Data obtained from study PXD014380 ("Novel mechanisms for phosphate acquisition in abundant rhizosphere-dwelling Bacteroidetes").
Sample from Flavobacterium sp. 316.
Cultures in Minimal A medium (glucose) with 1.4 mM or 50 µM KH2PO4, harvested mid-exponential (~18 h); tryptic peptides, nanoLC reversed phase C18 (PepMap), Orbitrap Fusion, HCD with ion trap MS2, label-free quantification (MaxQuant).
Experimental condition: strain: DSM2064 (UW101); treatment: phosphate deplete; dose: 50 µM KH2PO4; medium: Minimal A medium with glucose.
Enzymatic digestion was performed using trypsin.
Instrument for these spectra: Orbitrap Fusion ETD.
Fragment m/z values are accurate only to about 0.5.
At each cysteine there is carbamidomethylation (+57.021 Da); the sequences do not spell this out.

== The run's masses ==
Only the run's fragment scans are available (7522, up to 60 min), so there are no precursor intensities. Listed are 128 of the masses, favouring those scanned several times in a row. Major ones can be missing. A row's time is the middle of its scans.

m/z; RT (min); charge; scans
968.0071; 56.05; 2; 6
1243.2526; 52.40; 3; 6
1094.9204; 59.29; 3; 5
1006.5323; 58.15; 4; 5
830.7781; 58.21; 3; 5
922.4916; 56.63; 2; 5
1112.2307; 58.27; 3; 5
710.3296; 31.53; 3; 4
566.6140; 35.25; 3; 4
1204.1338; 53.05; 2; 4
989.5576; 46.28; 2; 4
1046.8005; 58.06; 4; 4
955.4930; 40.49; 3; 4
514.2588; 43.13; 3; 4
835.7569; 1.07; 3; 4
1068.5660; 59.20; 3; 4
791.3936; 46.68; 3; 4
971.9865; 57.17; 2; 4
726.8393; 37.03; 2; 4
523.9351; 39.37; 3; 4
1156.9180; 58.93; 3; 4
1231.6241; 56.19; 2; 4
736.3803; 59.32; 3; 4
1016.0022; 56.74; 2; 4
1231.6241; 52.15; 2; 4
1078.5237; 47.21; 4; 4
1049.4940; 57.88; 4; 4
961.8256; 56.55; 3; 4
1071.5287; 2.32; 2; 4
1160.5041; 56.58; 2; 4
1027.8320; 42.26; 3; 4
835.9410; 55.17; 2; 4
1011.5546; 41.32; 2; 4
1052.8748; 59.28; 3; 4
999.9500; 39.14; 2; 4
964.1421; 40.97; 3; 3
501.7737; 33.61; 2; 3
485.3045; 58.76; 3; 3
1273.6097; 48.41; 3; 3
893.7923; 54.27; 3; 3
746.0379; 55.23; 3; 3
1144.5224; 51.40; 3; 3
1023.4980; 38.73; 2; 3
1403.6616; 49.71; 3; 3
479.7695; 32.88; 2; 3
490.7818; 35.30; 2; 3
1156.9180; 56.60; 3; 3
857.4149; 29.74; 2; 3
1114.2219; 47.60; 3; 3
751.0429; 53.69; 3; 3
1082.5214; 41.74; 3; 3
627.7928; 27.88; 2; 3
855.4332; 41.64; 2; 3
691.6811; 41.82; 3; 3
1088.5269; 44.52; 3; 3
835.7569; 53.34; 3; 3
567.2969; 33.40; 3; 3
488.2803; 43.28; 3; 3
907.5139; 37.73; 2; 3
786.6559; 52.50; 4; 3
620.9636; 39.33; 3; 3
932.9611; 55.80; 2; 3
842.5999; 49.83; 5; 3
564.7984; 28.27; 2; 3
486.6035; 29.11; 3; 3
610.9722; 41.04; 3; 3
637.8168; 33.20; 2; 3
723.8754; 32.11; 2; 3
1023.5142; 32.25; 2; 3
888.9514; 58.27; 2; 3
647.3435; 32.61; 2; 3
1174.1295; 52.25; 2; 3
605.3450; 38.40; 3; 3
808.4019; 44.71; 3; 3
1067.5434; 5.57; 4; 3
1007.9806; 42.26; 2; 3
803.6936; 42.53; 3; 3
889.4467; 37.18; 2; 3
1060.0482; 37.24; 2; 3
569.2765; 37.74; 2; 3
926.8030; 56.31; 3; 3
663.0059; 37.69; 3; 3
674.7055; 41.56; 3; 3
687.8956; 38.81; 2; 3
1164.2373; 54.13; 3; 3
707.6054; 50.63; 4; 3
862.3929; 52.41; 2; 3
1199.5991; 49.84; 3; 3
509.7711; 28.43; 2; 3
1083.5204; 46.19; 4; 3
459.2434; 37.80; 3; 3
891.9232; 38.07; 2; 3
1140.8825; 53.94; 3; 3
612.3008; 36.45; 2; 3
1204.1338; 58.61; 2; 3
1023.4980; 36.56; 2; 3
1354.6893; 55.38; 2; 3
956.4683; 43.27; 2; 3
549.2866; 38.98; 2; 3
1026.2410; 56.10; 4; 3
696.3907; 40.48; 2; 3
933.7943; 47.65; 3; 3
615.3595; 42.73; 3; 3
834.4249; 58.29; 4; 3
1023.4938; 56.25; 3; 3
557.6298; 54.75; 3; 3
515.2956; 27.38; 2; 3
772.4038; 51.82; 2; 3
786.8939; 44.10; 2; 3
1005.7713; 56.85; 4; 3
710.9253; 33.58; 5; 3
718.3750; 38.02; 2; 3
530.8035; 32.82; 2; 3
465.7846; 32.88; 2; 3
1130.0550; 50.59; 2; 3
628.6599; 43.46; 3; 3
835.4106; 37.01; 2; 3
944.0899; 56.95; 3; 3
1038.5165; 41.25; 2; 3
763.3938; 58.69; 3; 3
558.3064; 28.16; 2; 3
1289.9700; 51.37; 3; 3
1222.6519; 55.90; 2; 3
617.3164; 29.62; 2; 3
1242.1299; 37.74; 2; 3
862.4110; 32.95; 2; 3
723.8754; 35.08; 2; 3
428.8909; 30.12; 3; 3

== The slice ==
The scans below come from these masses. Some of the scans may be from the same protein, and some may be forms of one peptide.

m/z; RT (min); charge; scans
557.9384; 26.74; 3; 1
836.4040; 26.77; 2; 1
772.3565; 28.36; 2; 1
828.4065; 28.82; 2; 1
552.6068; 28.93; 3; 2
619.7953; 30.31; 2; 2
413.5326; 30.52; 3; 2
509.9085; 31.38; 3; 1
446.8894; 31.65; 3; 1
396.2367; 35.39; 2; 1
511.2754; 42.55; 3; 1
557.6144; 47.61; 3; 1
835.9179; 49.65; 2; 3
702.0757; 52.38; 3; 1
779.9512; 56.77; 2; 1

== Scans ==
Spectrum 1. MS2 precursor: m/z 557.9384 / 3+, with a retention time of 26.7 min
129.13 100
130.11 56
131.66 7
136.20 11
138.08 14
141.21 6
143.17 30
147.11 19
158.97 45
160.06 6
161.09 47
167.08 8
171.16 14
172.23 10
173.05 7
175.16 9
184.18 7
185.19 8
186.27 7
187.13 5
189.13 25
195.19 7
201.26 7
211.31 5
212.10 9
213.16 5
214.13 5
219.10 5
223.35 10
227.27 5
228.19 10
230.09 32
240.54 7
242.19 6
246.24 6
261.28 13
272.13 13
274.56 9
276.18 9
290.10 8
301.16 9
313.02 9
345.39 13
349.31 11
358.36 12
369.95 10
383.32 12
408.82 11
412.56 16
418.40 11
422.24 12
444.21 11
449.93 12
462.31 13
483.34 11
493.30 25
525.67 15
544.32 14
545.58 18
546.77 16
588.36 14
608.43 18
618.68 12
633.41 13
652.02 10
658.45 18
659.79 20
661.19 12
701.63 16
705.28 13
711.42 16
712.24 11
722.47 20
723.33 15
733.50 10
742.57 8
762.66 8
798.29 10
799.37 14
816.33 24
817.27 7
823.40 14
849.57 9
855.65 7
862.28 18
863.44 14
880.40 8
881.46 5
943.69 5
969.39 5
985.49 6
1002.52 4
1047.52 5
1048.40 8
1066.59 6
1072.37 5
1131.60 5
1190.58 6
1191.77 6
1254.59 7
Assignments: y1 at 147.11, y3 at 422.24, y4 at 493.30, y5 at 608.43, y6 at 722.47, y7 at 823.40, y8 at 880.40, y9 at 1066.59, y11 at 1254.59, y13^2 at 742.57, b2 at 189.13, b3 at 290.10, b4 at 418.40, b8 at 849.57, y1-H2O at 129.13, b2-H2O at 171.16, b3-H2O at 272.13, b6-H2O at 588.36, b10-NH3 at 1047.52, a2 at 161.09, imm W at 158.97, y8 isotope at 881.46
Peptide: STTKTSWGTNDAM(+15.99)KK
Reliability: very strong
Alternative assignments: n/a
Source protein: Pregnancy-associated plasma protein-A (SAMN02927916_2599, A0ABY0LUV4, Flavobacterium anhuiense)

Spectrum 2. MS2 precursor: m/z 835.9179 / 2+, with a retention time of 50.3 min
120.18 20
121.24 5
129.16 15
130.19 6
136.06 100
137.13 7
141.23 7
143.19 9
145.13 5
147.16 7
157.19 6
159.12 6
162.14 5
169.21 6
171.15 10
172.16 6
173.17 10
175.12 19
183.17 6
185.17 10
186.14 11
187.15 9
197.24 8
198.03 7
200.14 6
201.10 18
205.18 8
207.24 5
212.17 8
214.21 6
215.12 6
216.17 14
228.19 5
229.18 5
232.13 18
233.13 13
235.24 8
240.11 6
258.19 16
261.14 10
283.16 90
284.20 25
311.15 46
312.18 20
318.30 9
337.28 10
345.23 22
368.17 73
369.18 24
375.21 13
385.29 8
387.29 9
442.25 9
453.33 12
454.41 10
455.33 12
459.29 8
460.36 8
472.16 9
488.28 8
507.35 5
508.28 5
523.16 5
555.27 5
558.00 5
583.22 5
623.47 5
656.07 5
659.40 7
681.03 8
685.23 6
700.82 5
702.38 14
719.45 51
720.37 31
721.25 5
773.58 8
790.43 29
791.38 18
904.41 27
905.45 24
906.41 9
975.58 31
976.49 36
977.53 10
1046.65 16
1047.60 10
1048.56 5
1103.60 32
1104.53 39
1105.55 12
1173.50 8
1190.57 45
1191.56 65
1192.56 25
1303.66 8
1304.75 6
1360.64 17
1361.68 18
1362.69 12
Assignments: y1 at 175.12, y2 at 232.13, y3 at 345.23, y4 at 459.29, y10 at 1046.65, y11 at 1103.60, y12 at 1190.57, y13 at 1303.66, y14 at 1360.64, y14^2 at 681.03, b2 at 311.15, b3 at 368.17, y1-H2O at 157.19, y2-H2O at 214.21, y2-NH3 at 215.12, y4-NH3 at 442.25, y12-NH3 at 1173.50, a2 at 283.16, a4 at 453.33, imm F at 120.18, b3 isotope at 369.18, y10 isotope at 1047.60, y13 isotope at 1304.75
Peptide: YFGLSGSANAPFNLGR
Reliability: very strong
Alternative assignments: n/a
Source protein: Pregnancy-associated plasma protein-A (SAMN02927916_2599, A0ABY0LUV4, Flavobacterium anhuiense)

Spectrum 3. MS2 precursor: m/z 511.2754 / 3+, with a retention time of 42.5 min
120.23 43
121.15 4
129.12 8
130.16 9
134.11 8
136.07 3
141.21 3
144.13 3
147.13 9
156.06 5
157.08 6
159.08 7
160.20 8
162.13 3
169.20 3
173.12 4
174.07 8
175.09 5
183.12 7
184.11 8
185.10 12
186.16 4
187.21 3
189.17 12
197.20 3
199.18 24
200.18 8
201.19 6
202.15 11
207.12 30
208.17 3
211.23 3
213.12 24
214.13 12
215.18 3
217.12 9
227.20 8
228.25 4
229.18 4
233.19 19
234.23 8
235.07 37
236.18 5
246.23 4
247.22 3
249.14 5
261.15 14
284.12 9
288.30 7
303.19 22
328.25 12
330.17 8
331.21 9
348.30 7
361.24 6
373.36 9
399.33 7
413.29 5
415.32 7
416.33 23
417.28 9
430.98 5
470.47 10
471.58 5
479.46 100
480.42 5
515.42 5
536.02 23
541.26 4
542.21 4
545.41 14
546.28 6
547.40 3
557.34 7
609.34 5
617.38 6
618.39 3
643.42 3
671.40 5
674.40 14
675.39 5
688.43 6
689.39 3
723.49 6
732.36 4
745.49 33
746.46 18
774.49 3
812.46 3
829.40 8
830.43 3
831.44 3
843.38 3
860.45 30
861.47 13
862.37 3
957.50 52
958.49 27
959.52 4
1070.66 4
Assignments: none made
Peptide: unknown

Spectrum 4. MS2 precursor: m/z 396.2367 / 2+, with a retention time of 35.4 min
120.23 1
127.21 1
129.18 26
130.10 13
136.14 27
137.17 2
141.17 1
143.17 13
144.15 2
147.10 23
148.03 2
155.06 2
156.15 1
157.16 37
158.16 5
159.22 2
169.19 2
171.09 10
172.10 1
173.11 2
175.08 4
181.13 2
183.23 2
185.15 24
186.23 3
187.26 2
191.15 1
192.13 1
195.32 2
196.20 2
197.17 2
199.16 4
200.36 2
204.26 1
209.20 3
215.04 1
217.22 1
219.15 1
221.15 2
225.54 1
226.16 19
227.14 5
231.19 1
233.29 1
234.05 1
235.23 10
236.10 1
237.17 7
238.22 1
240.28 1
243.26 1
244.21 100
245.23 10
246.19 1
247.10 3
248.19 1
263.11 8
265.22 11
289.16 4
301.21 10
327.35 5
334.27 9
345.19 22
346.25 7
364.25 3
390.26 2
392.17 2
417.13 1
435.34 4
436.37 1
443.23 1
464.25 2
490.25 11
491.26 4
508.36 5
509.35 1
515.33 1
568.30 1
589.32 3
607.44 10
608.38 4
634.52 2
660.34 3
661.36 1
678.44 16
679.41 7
Assignments: y1 at 147.10, y2 at 244.21, y3 at 345.19, y4 at 508.36, y5 at 607.44, y6 at 678.44, b2 at 185.15, y1-H2O at 129.18, y2-H2O at 226.16, y4-H2O at 490.25, y5-H2O at 589.32, y6-H2O at 660.34, a2 at 157.16, imm Y at 136.14, y4 isotope at 509.35, y5 isotope at 608.38, y6 isotope at 679.41
Peptide: IAVYTPK
Reliability: very strong
Alternative assignments: n/a
Source protein: Asparagine synthetase B (BB050_02469, A0AAC9D321, Flavobacterium anhuiense)

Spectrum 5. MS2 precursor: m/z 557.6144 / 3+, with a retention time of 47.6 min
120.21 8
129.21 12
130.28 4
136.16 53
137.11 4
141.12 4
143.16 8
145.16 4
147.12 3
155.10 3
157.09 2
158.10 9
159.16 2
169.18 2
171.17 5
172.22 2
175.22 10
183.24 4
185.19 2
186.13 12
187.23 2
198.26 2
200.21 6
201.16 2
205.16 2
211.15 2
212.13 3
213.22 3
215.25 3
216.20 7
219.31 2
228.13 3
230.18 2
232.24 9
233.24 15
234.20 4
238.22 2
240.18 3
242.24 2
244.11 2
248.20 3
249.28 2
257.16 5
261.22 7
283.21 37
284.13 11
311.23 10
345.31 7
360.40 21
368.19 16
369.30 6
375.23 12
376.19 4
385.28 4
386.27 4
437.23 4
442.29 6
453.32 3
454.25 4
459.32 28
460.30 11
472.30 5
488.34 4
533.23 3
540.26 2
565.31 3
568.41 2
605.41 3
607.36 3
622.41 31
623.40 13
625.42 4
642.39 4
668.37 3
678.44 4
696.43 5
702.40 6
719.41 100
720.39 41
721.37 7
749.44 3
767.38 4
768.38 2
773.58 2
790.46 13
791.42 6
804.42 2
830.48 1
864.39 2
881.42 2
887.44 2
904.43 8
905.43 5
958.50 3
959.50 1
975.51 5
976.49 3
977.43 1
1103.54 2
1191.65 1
The same neutral mass as scan 2, in a different charge state, but 3 min earlier. The peaks in common include that scan's b2, b3, y1, y2, y3 and y4.
Assignments: y1 at 175.22, y2 at 232.24, y3 at 345.31, y4 at 459.32, b2 at 311.23, b3 at 368.19, b5 at 568.41, b6 at 625.42, y1-NH3 at 158.10, y4-NH3 at 442.29, a2 at 283.21, a4 at 453.32, imm F at 120.21, imm Y at 136.16, y4 isotope at 460.30
Peptide: YFGLSGSANAPFNLGR
Reliability: strong
Alternative assignments: YFGLSGASNAPFNLGR [very weak]
Source protein: Pregnancy-associated plasma protein-A (SAMN02927916_2599, A0ABY0LUV4, Flavobacterium anhuiense)

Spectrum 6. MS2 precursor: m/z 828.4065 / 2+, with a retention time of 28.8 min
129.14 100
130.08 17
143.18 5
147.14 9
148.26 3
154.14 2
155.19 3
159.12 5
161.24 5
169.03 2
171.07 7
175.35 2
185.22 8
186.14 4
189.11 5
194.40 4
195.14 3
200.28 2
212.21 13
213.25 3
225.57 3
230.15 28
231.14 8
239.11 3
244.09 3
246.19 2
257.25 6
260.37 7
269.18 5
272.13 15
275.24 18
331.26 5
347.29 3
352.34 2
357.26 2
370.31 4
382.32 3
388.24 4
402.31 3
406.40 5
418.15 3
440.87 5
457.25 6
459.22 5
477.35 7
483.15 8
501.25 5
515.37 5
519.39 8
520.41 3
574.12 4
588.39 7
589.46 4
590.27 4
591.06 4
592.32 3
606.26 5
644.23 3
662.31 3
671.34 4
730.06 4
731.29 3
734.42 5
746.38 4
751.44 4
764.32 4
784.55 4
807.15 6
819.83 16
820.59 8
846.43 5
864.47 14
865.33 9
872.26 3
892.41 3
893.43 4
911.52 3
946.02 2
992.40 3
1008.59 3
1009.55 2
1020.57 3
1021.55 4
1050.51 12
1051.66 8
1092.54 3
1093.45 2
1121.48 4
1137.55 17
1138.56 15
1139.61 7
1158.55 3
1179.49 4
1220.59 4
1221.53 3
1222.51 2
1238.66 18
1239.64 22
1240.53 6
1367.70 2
Compared with scan 1, this peptide measures about 15.99 Da lighter. Recurring here: that scan's b2 and y1. Moved by the same mass: that scan's y3 to 406.40, y4 to 477.35, y5 to 592.32, y8 to 864.47, y9 to 1050.51.
Assignments: y1 at 147.14, y2 at 275.24, y3 at 406.40, y4 at 477.35, y5 at 592.32, y8 at 864.47, y9 at 1050.51, y10 at 1137.55, y11 at 1238.66, y13^2 at 734.42, b2 at 189.11, b5 at 519.39, b6 at 606.26, b11 at 1179.49, y1-H2O at 129.14, y2-H2O at 257.25, y3-H2O at 388.24, y8-H2O at 846.43, y11-H2O at 1220.59, b2-H2O at 171.07, b3-H2O at 272.13, b5-H2O at 501.25, b6-H2O at 588.39, imm W at 159.12, b5 isotope at 520.41, y8 isotope at 865.33, y9 isotope at 1051.66, y10 isotope at 1138.56
Peptide: STTKTSWGTNDAMKK
Reliability: very strong
Alternative assignments: n/a
Source protein: Pregnancy-associated plasma protein-A (SAMN02927916_2599, A0ABY0LUV4, Flavobacterium anhuiense)

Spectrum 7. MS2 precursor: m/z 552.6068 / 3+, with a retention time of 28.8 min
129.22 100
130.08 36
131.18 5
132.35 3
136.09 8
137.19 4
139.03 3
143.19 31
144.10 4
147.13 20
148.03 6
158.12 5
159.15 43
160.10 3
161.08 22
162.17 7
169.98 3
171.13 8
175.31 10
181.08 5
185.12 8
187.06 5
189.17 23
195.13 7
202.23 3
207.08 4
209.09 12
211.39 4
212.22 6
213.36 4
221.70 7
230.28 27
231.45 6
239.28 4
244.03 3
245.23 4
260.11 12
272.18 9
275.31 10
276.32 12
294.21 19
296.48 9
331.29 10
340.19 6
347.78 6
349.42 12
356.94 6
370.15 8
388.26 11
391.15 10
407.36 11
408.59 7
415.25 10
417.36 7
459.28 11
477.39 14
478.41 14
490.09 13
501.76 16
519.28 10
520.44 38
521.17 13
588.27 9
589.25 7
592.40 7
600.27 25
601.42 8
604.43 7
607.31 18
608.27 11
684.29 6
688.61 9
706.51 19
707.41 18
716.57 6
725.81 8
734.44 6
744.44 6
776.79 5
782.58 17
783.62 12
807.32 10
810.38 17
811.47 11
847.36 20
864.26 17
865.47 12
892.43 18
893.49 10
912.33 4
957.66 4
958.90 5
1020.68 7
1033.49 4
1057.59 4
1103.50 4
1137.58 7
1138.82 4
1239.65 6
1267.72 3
The same neutral mass as scan 6, in a different charge state and at about the same time. Recurring here: scan 6's b2, b5, y1, y2, y4, y5, y10 and y13^2.
Assignments: y1 at 147.13, y2 at 275.31, y4 at 477.39, y4^2 at 239.28, y5 at 592.40, y6 at 706.51, y7 at 807.32, y10 at 1137.58, y13^2 at 734.44, y13^3 at 490.09, b2 at 189.17, b5 at 519.28, b5^2 at 260.11, y1-H2O at 129.22, y4-H2O at 459.28, b2-H2O at 171.13, b3-H2O at 272.18, b6-H2O at 588.27, a2 at 161.08, imm W at 159.15
Peptide: STTKTSWGTNDAMKK
Reliability: very strong
Alternative assignments: n/a
Source protein: Pregnancy-associated plasma protein-A (SAMN02927916_2599, A0ABY0LUV4, Flavobacterium anhuiense)

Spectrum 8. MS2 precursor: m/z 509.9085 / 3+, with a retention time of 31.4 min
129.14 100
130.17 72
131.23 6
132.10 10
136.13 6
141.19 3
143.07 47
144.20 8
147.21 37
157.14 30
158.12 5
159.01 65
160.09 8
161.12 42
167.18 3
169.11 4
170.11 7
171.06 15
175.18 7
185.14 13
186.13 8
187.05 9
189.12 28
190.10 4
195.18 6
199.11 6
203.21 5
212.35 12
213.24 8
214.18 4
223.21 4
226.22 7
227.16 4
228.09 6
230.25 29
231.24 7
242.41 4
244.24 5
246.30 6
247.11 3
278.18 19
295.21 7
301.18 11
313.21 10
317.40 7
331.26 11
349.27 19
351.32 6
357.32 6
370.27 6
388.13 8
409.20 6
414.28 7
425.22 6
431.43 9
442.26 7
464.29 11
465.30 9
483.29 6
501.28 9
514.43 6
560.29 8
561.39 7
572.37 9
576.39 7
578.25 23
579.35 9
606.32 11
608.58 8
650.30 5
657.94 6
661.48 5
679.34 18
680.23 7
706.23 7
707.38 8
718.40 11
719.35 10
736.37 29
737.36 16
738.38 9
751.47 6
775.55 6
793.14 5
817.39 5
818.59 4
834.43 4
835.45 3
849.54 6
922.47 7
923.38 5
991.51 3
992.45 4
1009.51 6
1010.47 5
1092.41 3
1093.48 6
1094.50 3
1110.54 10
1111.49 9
Against scan 6, this peptide measures about 128.09 Da lighter. Shared peaks include that scan's b2, b6 and y1. Shifted by that mass: that scan's y3 to 278.18 (y2 here), y4 to 349.27 (y3 here), y5 to 464.29 (y4 here), y8 to 736.37 (y7 here), y9 to 922.47 (y8 here).
Assignments: y1 at 147.21, y2 at 278.18, y3 at 349.27, y4 at 464.29, y5 at 578.25, y6 at 679.34, y7 at 736.37, y8 at 922.47, y9 at 1009.51, y10 at 1110.54, b2 at 189.12, b6 at 606.32, b8 at 849.54, b8^2 at 425.22, y1-H2O at 129.14, y3-H2O at 331.26, y5-H2O at 560.29, y7-H2O at 718.40, b2-H2O at 171.06, b5-H2O at 501.28, a2 at 161.12, imm W at 159.01, y5 isotope at 579.35, y6 isotope at 680.23, y7 isotope at 737.36, y8 isotope at 923.38, y9 isotope at 1010.47
Peptide: STTKTSWGTNDAMK
Reliability: very strong
Alternative assignments: n/a
Source protein: Pregnancy-associated plasma protein-A (SAMN02927916_2599, A0ABY0LUV4, Flavobacterium anhuiense)

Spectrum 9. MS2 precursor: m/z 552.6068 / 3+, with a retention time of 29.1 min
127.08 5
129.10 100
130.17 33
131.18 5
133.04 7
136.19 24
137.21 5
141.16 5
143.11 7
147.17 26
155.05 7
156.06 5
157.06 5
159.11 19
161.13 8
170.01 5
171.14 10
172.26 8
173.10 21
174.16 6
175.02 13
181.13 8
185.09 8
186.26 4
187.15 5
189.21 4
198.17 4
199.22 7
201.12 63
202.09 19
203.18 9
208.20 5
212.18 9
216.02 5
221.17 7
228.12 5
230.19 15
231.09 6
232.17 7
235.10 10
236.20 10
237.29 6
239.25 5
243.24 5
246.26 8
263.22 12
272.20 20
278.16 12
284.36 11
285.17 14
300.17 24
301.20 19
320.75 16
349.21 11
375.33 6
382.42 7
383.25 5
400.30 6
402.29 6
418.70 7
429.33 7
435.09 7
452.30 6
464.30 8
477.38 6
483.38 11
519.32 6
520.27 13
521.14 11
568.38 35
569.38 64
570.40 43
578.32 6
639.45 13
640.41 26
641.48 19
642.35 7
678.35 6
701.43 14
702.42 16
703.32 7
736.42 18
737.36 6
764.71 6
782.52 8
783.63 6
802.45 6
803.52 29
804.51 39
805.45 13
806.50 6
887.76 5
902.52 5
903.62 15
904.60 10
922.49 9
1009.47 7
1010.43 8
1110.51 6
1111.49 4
Relative to scan 8, this peptide measures about 128.09 Da heavier. Shared peaks include that scan's y2, y3, y4, y5, y7, y8, y9 and y10.
Assignments: y1 at 147.17, y2 at 278.16, y3 at 349.21, y4 at 464.30, y5 at 578.32, y7 at 736.42, y8 at 922.49, y9 at 1009.47, y10 at 1110.51, b2 at 216.02, y1-H2O at 129.10, b2-H2O at 198.17, b3-NH3 at 300.17, b4-H2O at 400.30, imm W at 159.11, y7 isotope at 737.36, y10 isotope at 1111.49
Peptide: KSTTKTSWGTNDAMK
Reliability: very strong
Alternative assignments: n/a
Source protein: Pregnancy-associated plasma protein-A (SAMN02927916_2599, A0ABY0LUV4, Flavobacterium anhuiense)

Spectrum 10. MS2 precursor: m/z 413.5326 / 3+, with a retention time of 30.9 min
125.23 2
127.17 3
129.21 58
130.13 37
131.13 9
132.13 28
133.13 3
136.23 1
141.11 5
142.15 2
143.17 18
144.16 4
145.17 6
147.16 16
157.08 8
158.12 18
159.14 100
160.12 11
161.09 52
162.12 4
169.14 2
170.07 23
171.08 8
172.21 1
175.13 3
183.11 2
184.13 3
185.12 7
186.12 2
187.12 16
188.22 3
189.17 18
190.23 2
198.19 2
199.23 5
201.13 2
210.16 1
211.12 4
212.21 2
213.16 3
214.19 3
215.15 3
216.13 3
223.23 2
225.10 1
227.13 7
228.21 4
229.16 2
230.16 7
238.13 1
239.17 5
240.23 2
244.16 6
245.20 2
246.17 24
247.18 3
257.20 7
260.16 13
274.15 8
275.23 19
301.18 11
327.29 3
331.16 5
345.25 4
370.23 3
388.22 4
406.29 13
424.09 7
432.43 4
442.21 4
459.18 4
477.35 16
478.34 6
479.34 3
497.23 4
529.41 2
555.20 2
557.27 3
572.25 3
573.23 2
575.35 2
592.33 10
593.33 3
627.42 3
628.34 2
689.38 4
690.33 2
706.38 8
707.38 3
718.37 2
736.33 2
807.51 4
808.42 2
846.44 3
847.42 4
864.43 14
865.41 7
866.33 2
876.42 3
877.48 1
Compared with scan 6, the neutral mass is about 417.22 Da lighter. Recurring here: scan 6's y1, y2, y3, y4, y5 and y8. Shifted by that mass: scan 6's b6 to 189.17 (b2 here).
Assignments: y1 at 147.16, y2 at 275.23, y3 at 406.29, y4 at 477.35, y5 at 592.33, y6 at 706.38, y7 at 807.51, y8 at 864.43, b2 at 189.17, y1-H2O at 129.21, y2-H2O at 257.20, a2 at 161.09, imm W at 159.14, y4 isotope at 478.34, y5 isotope at 593.33, y6 isotope at 707.38, y7 isotope at 808.42, y8 isotope at 865.41
Peptide: TSWGTNDAMKK
Reliability: very strong
Alternative assignments: n/a
Source protein: Pregnancy-associated plasma protein-A (SAMN02927916_2599, A0ABY0LUV4, Flavobacterium anhuiense)

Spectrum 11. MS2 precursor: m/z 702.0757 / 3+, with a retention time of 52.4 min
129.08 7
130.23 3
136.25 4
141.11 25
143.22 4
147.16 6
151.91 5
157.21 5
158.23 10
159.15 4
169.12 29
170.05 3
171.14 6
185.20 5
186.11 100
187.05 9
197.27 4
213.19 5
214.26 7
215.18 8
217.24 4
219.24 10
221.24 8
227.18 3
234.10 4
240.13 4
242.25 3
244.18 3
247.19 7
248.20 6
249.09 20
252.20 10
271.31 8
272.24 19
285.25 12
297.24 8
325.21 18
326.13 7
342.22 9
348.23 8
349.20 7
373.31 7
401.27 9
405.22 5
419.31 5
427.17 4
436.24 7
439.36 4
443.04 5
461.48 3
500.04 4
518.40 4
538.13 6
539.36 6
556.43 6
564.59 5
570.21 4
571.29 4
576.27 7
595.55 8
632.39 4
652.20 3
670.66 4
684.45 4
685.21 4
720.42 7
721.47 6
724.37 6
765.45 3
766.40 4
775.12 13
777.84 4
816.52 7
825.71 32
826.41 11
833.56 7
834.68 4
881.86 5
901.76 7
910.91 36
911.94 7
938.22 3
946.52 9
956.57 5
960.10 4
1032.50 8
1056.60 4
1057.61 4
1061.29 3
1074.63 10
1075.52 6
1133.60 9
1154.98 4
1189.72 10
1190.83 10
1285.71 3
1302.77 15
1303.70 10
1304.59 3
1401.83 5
Assignments: y1 at 147.16, y4 at 436.24, y6 at 720.42, y7 at 833.56, y17^2 at 960.10, b2 at 186.11, b6 at 570.21, b2-NH3 at 169.12, a2 at 158.23, b15-H2O^2 or b15-NH3^2 at 826.41, y7 isotope at 834.68
Peptide: ANIGITFVLDQVIRKSTTK
Reliability: very strong
Alternative assignments: n/a
Source protein: Pregnancy-associated plasma protein-A (SAMN02927916_2599, A0ABY0LUV4, Flavobacterium anhuiense)

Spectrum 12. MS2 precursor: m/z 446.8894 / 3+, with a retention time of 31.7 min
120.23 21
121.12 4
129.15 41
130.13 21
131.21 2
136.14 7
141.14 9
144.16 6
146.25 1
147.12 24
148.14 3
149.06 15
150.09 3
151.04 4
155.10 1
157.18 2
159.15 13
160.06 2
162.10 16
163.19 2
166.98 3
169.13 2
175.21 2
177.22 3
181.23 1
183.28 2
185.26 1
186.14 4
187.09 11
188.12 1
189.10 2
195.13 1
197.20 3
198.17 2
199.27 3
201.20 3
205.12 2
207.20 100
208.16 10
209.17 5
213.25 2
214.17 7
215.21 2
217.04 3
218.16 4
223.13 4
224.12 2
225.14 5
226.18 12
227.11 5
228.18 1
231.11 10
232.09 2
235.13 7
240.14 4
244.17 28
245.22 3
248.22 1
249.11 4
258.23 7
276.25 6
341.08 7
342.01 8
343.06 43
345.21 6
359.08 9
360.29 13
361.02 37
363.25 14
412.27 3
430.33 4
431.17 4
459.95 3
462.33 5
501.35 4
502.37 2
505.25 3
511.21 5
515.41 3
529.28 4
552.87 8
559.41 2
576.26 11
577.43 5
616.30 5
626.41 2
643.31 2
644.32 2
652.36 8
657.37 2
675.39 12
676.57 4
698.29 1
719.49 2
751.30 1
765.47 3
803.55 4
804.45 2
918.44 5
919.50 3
Assignments: y1 at 147.12, y2 at 276.25, y3 at 363.25, y4 at 462.33, y5 at 576.26, y6 at 675.39, y7 at 803.55, y8 at 918.44, y8^2 at 459.95, y10^2 at 552.87, y11^2 at 626.41, b2 at 235.13, y1-H2O at 129.15, y3-H2O at 345.21, a2 at 207.20, imm F at 120.23, y5 isotope at 577.43, y6 isotope at 676.57, y7 isotope at 804.45, y8 isotope at 919.50
Peptide: SFGEDKVNVSEK
Reliability: very strong
Alternative assignments: n/a
Source protein: beta-N-acetylhexosaminidase (SAMN02927916_2827, A0ABY0LU99, Flavobacterium anhuiense)

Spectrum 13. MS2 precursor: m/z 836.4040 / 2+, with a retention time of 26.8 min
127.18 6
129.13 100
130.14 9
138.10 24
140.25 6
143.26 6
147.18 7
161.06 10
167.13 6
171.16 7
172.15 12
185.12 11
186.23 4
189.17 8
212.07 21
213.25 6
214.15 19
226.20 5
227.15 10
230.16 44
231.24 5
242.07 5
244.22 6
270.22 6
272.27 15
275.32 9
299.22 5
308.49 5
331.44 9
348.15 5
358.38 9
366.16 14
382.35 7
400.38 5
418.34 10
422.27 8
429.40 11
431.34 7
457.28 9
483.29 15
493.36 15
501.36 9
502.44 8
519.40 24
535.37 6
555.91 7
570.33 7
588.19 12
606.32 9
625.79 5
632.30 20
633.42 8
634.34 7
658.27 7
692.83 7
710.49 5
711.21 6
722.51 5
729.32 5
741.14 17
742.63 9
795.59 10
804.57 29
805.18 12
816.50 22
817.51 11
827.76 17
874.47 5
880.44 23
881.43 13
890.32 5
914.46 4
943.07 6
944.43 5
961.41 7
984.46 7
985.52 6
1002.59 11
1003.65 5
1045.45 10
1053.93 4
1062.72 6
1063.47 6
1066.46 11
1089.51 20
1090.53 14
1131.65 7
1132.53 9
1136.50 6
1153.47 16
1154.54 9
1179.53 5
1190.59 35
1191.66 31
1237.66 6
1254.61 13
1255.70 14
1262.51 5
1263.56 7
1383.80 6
The same neutral mass as scan 1, in a different charge state and at about the same time. The peaks in common include that scan's y1, y3, y4, y6, y8, y9, y11 and y13^2.
Assignments: y1 at 147.18, y2 at 275.32, y3 at 422.27, y4 at 493.36, y6 at 722.51, y8 at 880.44, y9 at 1066.46, y10 at 1153.47, y11 at 1254.61, y13^2 at 742.63, b2 at 189.17, b4 at 418.34, b5 at 519.40, b6 at 606.32, b11 at 1179.53, y1-H2O at 129.13, y10-NH3 at 1136.50, y11-NH3 at 1237.66, b2-H2O at 171.16, b3-H2O at 272.27, b4-H2O at 400.38, b5-H2O at 501.36, b6-H2O at 588.19, a2 at 161.06, p-H2O^2 at 827.76, y8 isotope at 881.43, y10 isotope at 1154.54
Peptide: STTKTSWGTNDAM(+15.99)KK
Reliability: very strong
Alternative assignments: n/a
Source protein: Pregnancy-associated plasma protein-A (SAMN02927916_2599, A0ABY0LUV4, Flavobacterium anhuiense)

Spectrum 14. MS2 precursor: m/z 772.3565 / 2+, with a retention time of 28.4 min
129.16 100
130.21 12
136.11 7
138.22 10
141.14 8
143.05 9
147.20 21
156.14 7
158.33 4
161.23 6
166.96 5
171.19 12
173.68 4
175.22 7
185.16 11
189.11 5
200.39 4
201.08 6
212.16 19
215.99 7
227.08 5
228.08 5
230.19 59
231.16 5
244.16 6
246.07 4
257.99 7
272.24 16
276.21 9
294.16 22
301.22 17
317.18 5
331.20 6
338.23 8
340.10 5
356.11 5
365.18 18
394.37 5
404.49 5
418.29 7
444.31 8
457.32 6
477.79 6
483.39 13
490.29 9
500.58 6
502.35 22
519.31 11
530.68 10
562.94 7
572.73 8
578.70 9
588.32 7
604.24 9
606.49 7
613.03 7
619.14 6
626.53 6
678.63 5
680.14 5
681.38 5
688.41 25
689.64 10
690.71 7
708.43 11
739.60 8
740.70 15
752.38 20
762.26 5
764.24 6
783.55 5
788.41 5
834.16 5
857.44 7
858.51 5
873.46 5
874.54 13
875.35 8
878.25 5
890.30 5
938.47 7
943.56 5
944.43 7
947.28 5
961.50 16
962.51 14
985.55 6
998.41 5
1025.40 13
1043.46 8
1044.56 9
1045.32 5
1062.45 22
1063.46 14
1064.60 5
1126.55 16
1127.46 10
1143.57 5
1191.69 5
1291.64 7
Compared with scan 8, this peptide measures about 15.99 Da heavier. Shared peaks include that scan's b2 and y1. Shifted by that mass: scan 8's y2 to 294.16, y3 to 365.18, y7 to 752.38, y8 to 938.47, y9 to 1025.40.
Assignments: y1 at 147.20, y2 at 294.16, y3 at 365.18, y7 at 752.38, y8 at 938.47, y9 at 1025.40, y10 at 1126.55, b2 at 189.11, b4 at 418.29, b5 at 519.31, y1-H2O at 129.16, y2-H2O at 276.21, b2-H2O at 171.19, b3-H2O at 272.24, b5-NH3 at 502.35, b6-H2O at 588.32, y10 isotope at 1127.46
Peptide: STTKTSWGTNDAM(+15.99)K
Reliability: very strong
Alternative assignments: n/a
Source protein: Pregnancy-associated plasma protein-A (SAMN02927916_2599, A0ABY0LUV4, Flavobacterium anhuiense)

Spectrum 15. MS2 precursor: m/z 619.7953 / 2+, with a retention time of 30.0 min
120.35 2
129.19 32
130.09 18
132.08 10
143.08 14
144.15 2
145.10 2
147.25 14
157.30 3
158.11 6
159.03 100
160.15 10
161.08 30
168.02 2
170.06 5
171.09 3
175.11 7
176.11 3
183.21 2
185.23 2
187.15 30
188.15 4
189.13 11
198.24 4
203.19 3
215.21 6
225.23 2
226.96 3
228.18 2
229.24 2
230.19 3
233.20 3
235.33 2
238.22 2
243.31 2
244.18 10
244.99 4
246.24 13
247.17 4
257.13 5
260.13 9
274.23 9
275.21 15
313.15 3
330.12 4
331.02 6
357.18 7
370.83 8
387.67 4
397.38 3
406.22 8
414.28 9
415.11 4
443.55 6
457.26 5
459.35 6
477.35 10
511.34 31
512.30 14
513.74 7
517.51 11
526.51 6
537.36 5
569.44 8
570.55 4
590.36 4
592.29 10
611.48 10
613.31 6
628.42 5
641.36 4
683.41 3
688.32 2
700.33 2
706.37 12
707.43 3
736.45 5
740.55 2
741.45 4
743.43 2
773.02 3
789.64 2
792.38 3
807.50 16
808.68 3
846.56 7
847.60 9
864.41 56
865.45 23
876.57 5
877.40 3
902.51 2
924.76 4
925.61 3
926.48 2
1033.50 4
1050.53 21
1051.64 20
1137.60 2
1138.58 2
Same neutral mass as scan 10, in a different charge state. Shared peaks include scan 10's y1, y2, y3, y4, y5, y6, y7 and y8.
Assignments: y1 at 147.25, y2 at 275.21, y3 at 406.22, y4 at 477.35, y5 at 592.29, y6 at 706.37, y7 at 807.50, y8 at 864.41, y9 at 1050.53, b2 at 189.13, y1-H2O at 129.19, y4-H2O at 459.35, y6-H2O at 688.32, y9-NH3 at 1033.50, b3-H2O at 357.18, b4-H2O at 414.28, a2 at 161.08, imm W at 159.03, y6 isotope at 707.43, y7 isotope at 808.68, y8 isotope at 865.45
Peptide: TSWGTNDAMKK
Reliability: very strong
Alternative assignments: n/a
Source protein: Pregnancy-associated plasma protein-A (SAMN02927916_2599, A0ABY0LUV4, Flavobacterium anhuiense)

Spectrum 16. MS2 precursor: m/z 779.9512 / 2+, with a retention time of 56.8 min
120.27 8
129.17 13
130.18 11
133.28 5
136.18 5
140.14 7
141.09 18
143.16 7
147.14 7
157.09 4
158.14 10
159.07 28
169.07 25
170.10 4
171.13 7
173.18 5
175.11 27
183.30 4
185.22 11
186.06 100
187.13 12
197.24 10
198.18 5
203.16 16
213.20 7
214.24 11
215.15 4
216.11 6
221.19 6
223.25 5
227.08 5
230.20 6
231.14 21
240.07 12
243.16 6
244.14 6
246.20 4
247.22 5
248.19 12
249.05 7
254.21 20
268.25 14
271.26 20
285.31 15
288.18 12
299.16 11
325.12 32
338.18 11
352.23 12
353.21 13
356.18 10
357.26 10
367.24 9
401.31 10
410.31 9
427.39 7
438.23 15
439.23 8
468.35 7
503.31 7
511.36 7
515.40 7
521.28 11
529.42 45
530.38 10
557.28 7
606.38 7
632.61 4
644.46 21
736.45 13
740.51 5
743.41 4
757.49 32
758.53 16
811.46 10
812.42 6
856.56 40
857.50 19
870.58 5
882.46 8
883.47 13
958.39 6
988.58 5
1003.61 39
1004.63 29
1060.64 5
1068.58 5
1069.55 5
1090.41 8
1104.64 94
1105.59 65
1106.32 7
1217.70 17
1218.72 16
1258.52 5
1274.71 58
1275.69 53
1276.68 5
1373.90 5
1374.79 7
Compared with scan 11, this peptide measures about 545.32 Da lighter. The peaks in common include that scan's b2. Moved by the same mass: scan 11's y6 to 175.11 (y1 here), y7 to 288.18 (y2 here).
Assignments: y1 at 175.11, y2 at 288.18, y4 at 515.40, y6 at 743.41, y9 at 1090.41, y12 at 1373.90, b2 at 186.06, b3 at 299.16, b4 at 356.18, y1-H2O at 157.09, b2-NH3 at 169.07, b4-H2O at 338.18, a2 or y1-NH3 at 158.14, a3 or y2-NH3 at 271.26, imm F at 120.27
Peptide: ANIGITFVLDQVIR
Reliability: strong
Alternative assignments: n/a
Source protein: Pregnancy-associated plasma protein-A (SAMN02927916_2599, A0ABY0LUV4, Flavobacterium anhuiense)

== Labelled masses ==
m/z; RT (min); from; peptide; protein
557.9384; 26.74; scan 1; STTKTSWGTNDAM(+15.99)KK; Pregnancy-associated plasma protein-A (A0ABY0LUV4)
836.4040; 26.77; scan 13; STTKTSWGTNDAM(+15.99)KK; Pregnancy-associated plasma protein-A (A0ABY0LUV4)
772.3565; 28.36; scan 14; STTKTSWGTNDAM(+15.99)K; Pregnancy-associated plasma protein-A (A0ABY0LUV4)
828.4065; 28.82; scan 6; STTKTSWGTNDAMKK; Pregnancy-associated plasma protein-A (A0ABY0LUV4)
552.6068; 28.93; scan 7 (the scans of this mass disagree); STTKTSWGTNDAMKK; Pregnancy-associated plasma protein-A (A0ABY0LUV4)
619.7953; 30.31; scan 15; TSWGTNDAMKK; Pregnancy-associated plasma protein-A (A0ABY0LUV4)
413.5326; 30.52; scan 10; TSWGTNDAMKK; Pregnancy-associated plasma protein-A (A0ABY0LUV4)
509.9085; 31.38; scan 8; STTKTSWGTNDAMK; Pregnancy-associated plasma protein-A (A0ABY0LUV4)
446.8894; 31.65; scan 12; SFGEDKVNVSEK; beta-N-acetylhexosaminidase (A0ABY0LU99)
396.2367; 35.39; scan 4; IAVYTPK; Asparagine synthetase B (A0AAC9D321)
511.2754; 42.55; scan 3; no label; -
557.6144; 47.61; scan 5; YFGLSGSANAPFNLGR; Pregnancy-associated plasma protein-A (A0ABY0LUV4)
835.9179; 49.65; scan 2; YFGLSGSANAPFNLGR; Pregnancy-associated plasma protein-A (A0ABY0LUV4)
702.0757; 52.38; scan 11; ANIGITFVLDQVIRKSTTK; Pregnancy-associated plasma protein-A (A0ABY0LUV4)
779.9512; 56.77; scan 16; ANIGITFVLDQVIR; Pregnancy-associated plasma protein-A (A0ABY0LUV4)

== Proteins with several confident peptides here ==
- Scans 1, 2, 5, 6, 7, 8, 9, 10, 11, 13, 14, 15 and 16: 7 peptides of Pregnancy-associated plasma protein-A (SAMN02927916_2599, A0ABY0LUV4, Flavobacterium anhuiense). These scans cover residues 133-162 and 210-225 of its 320 residues.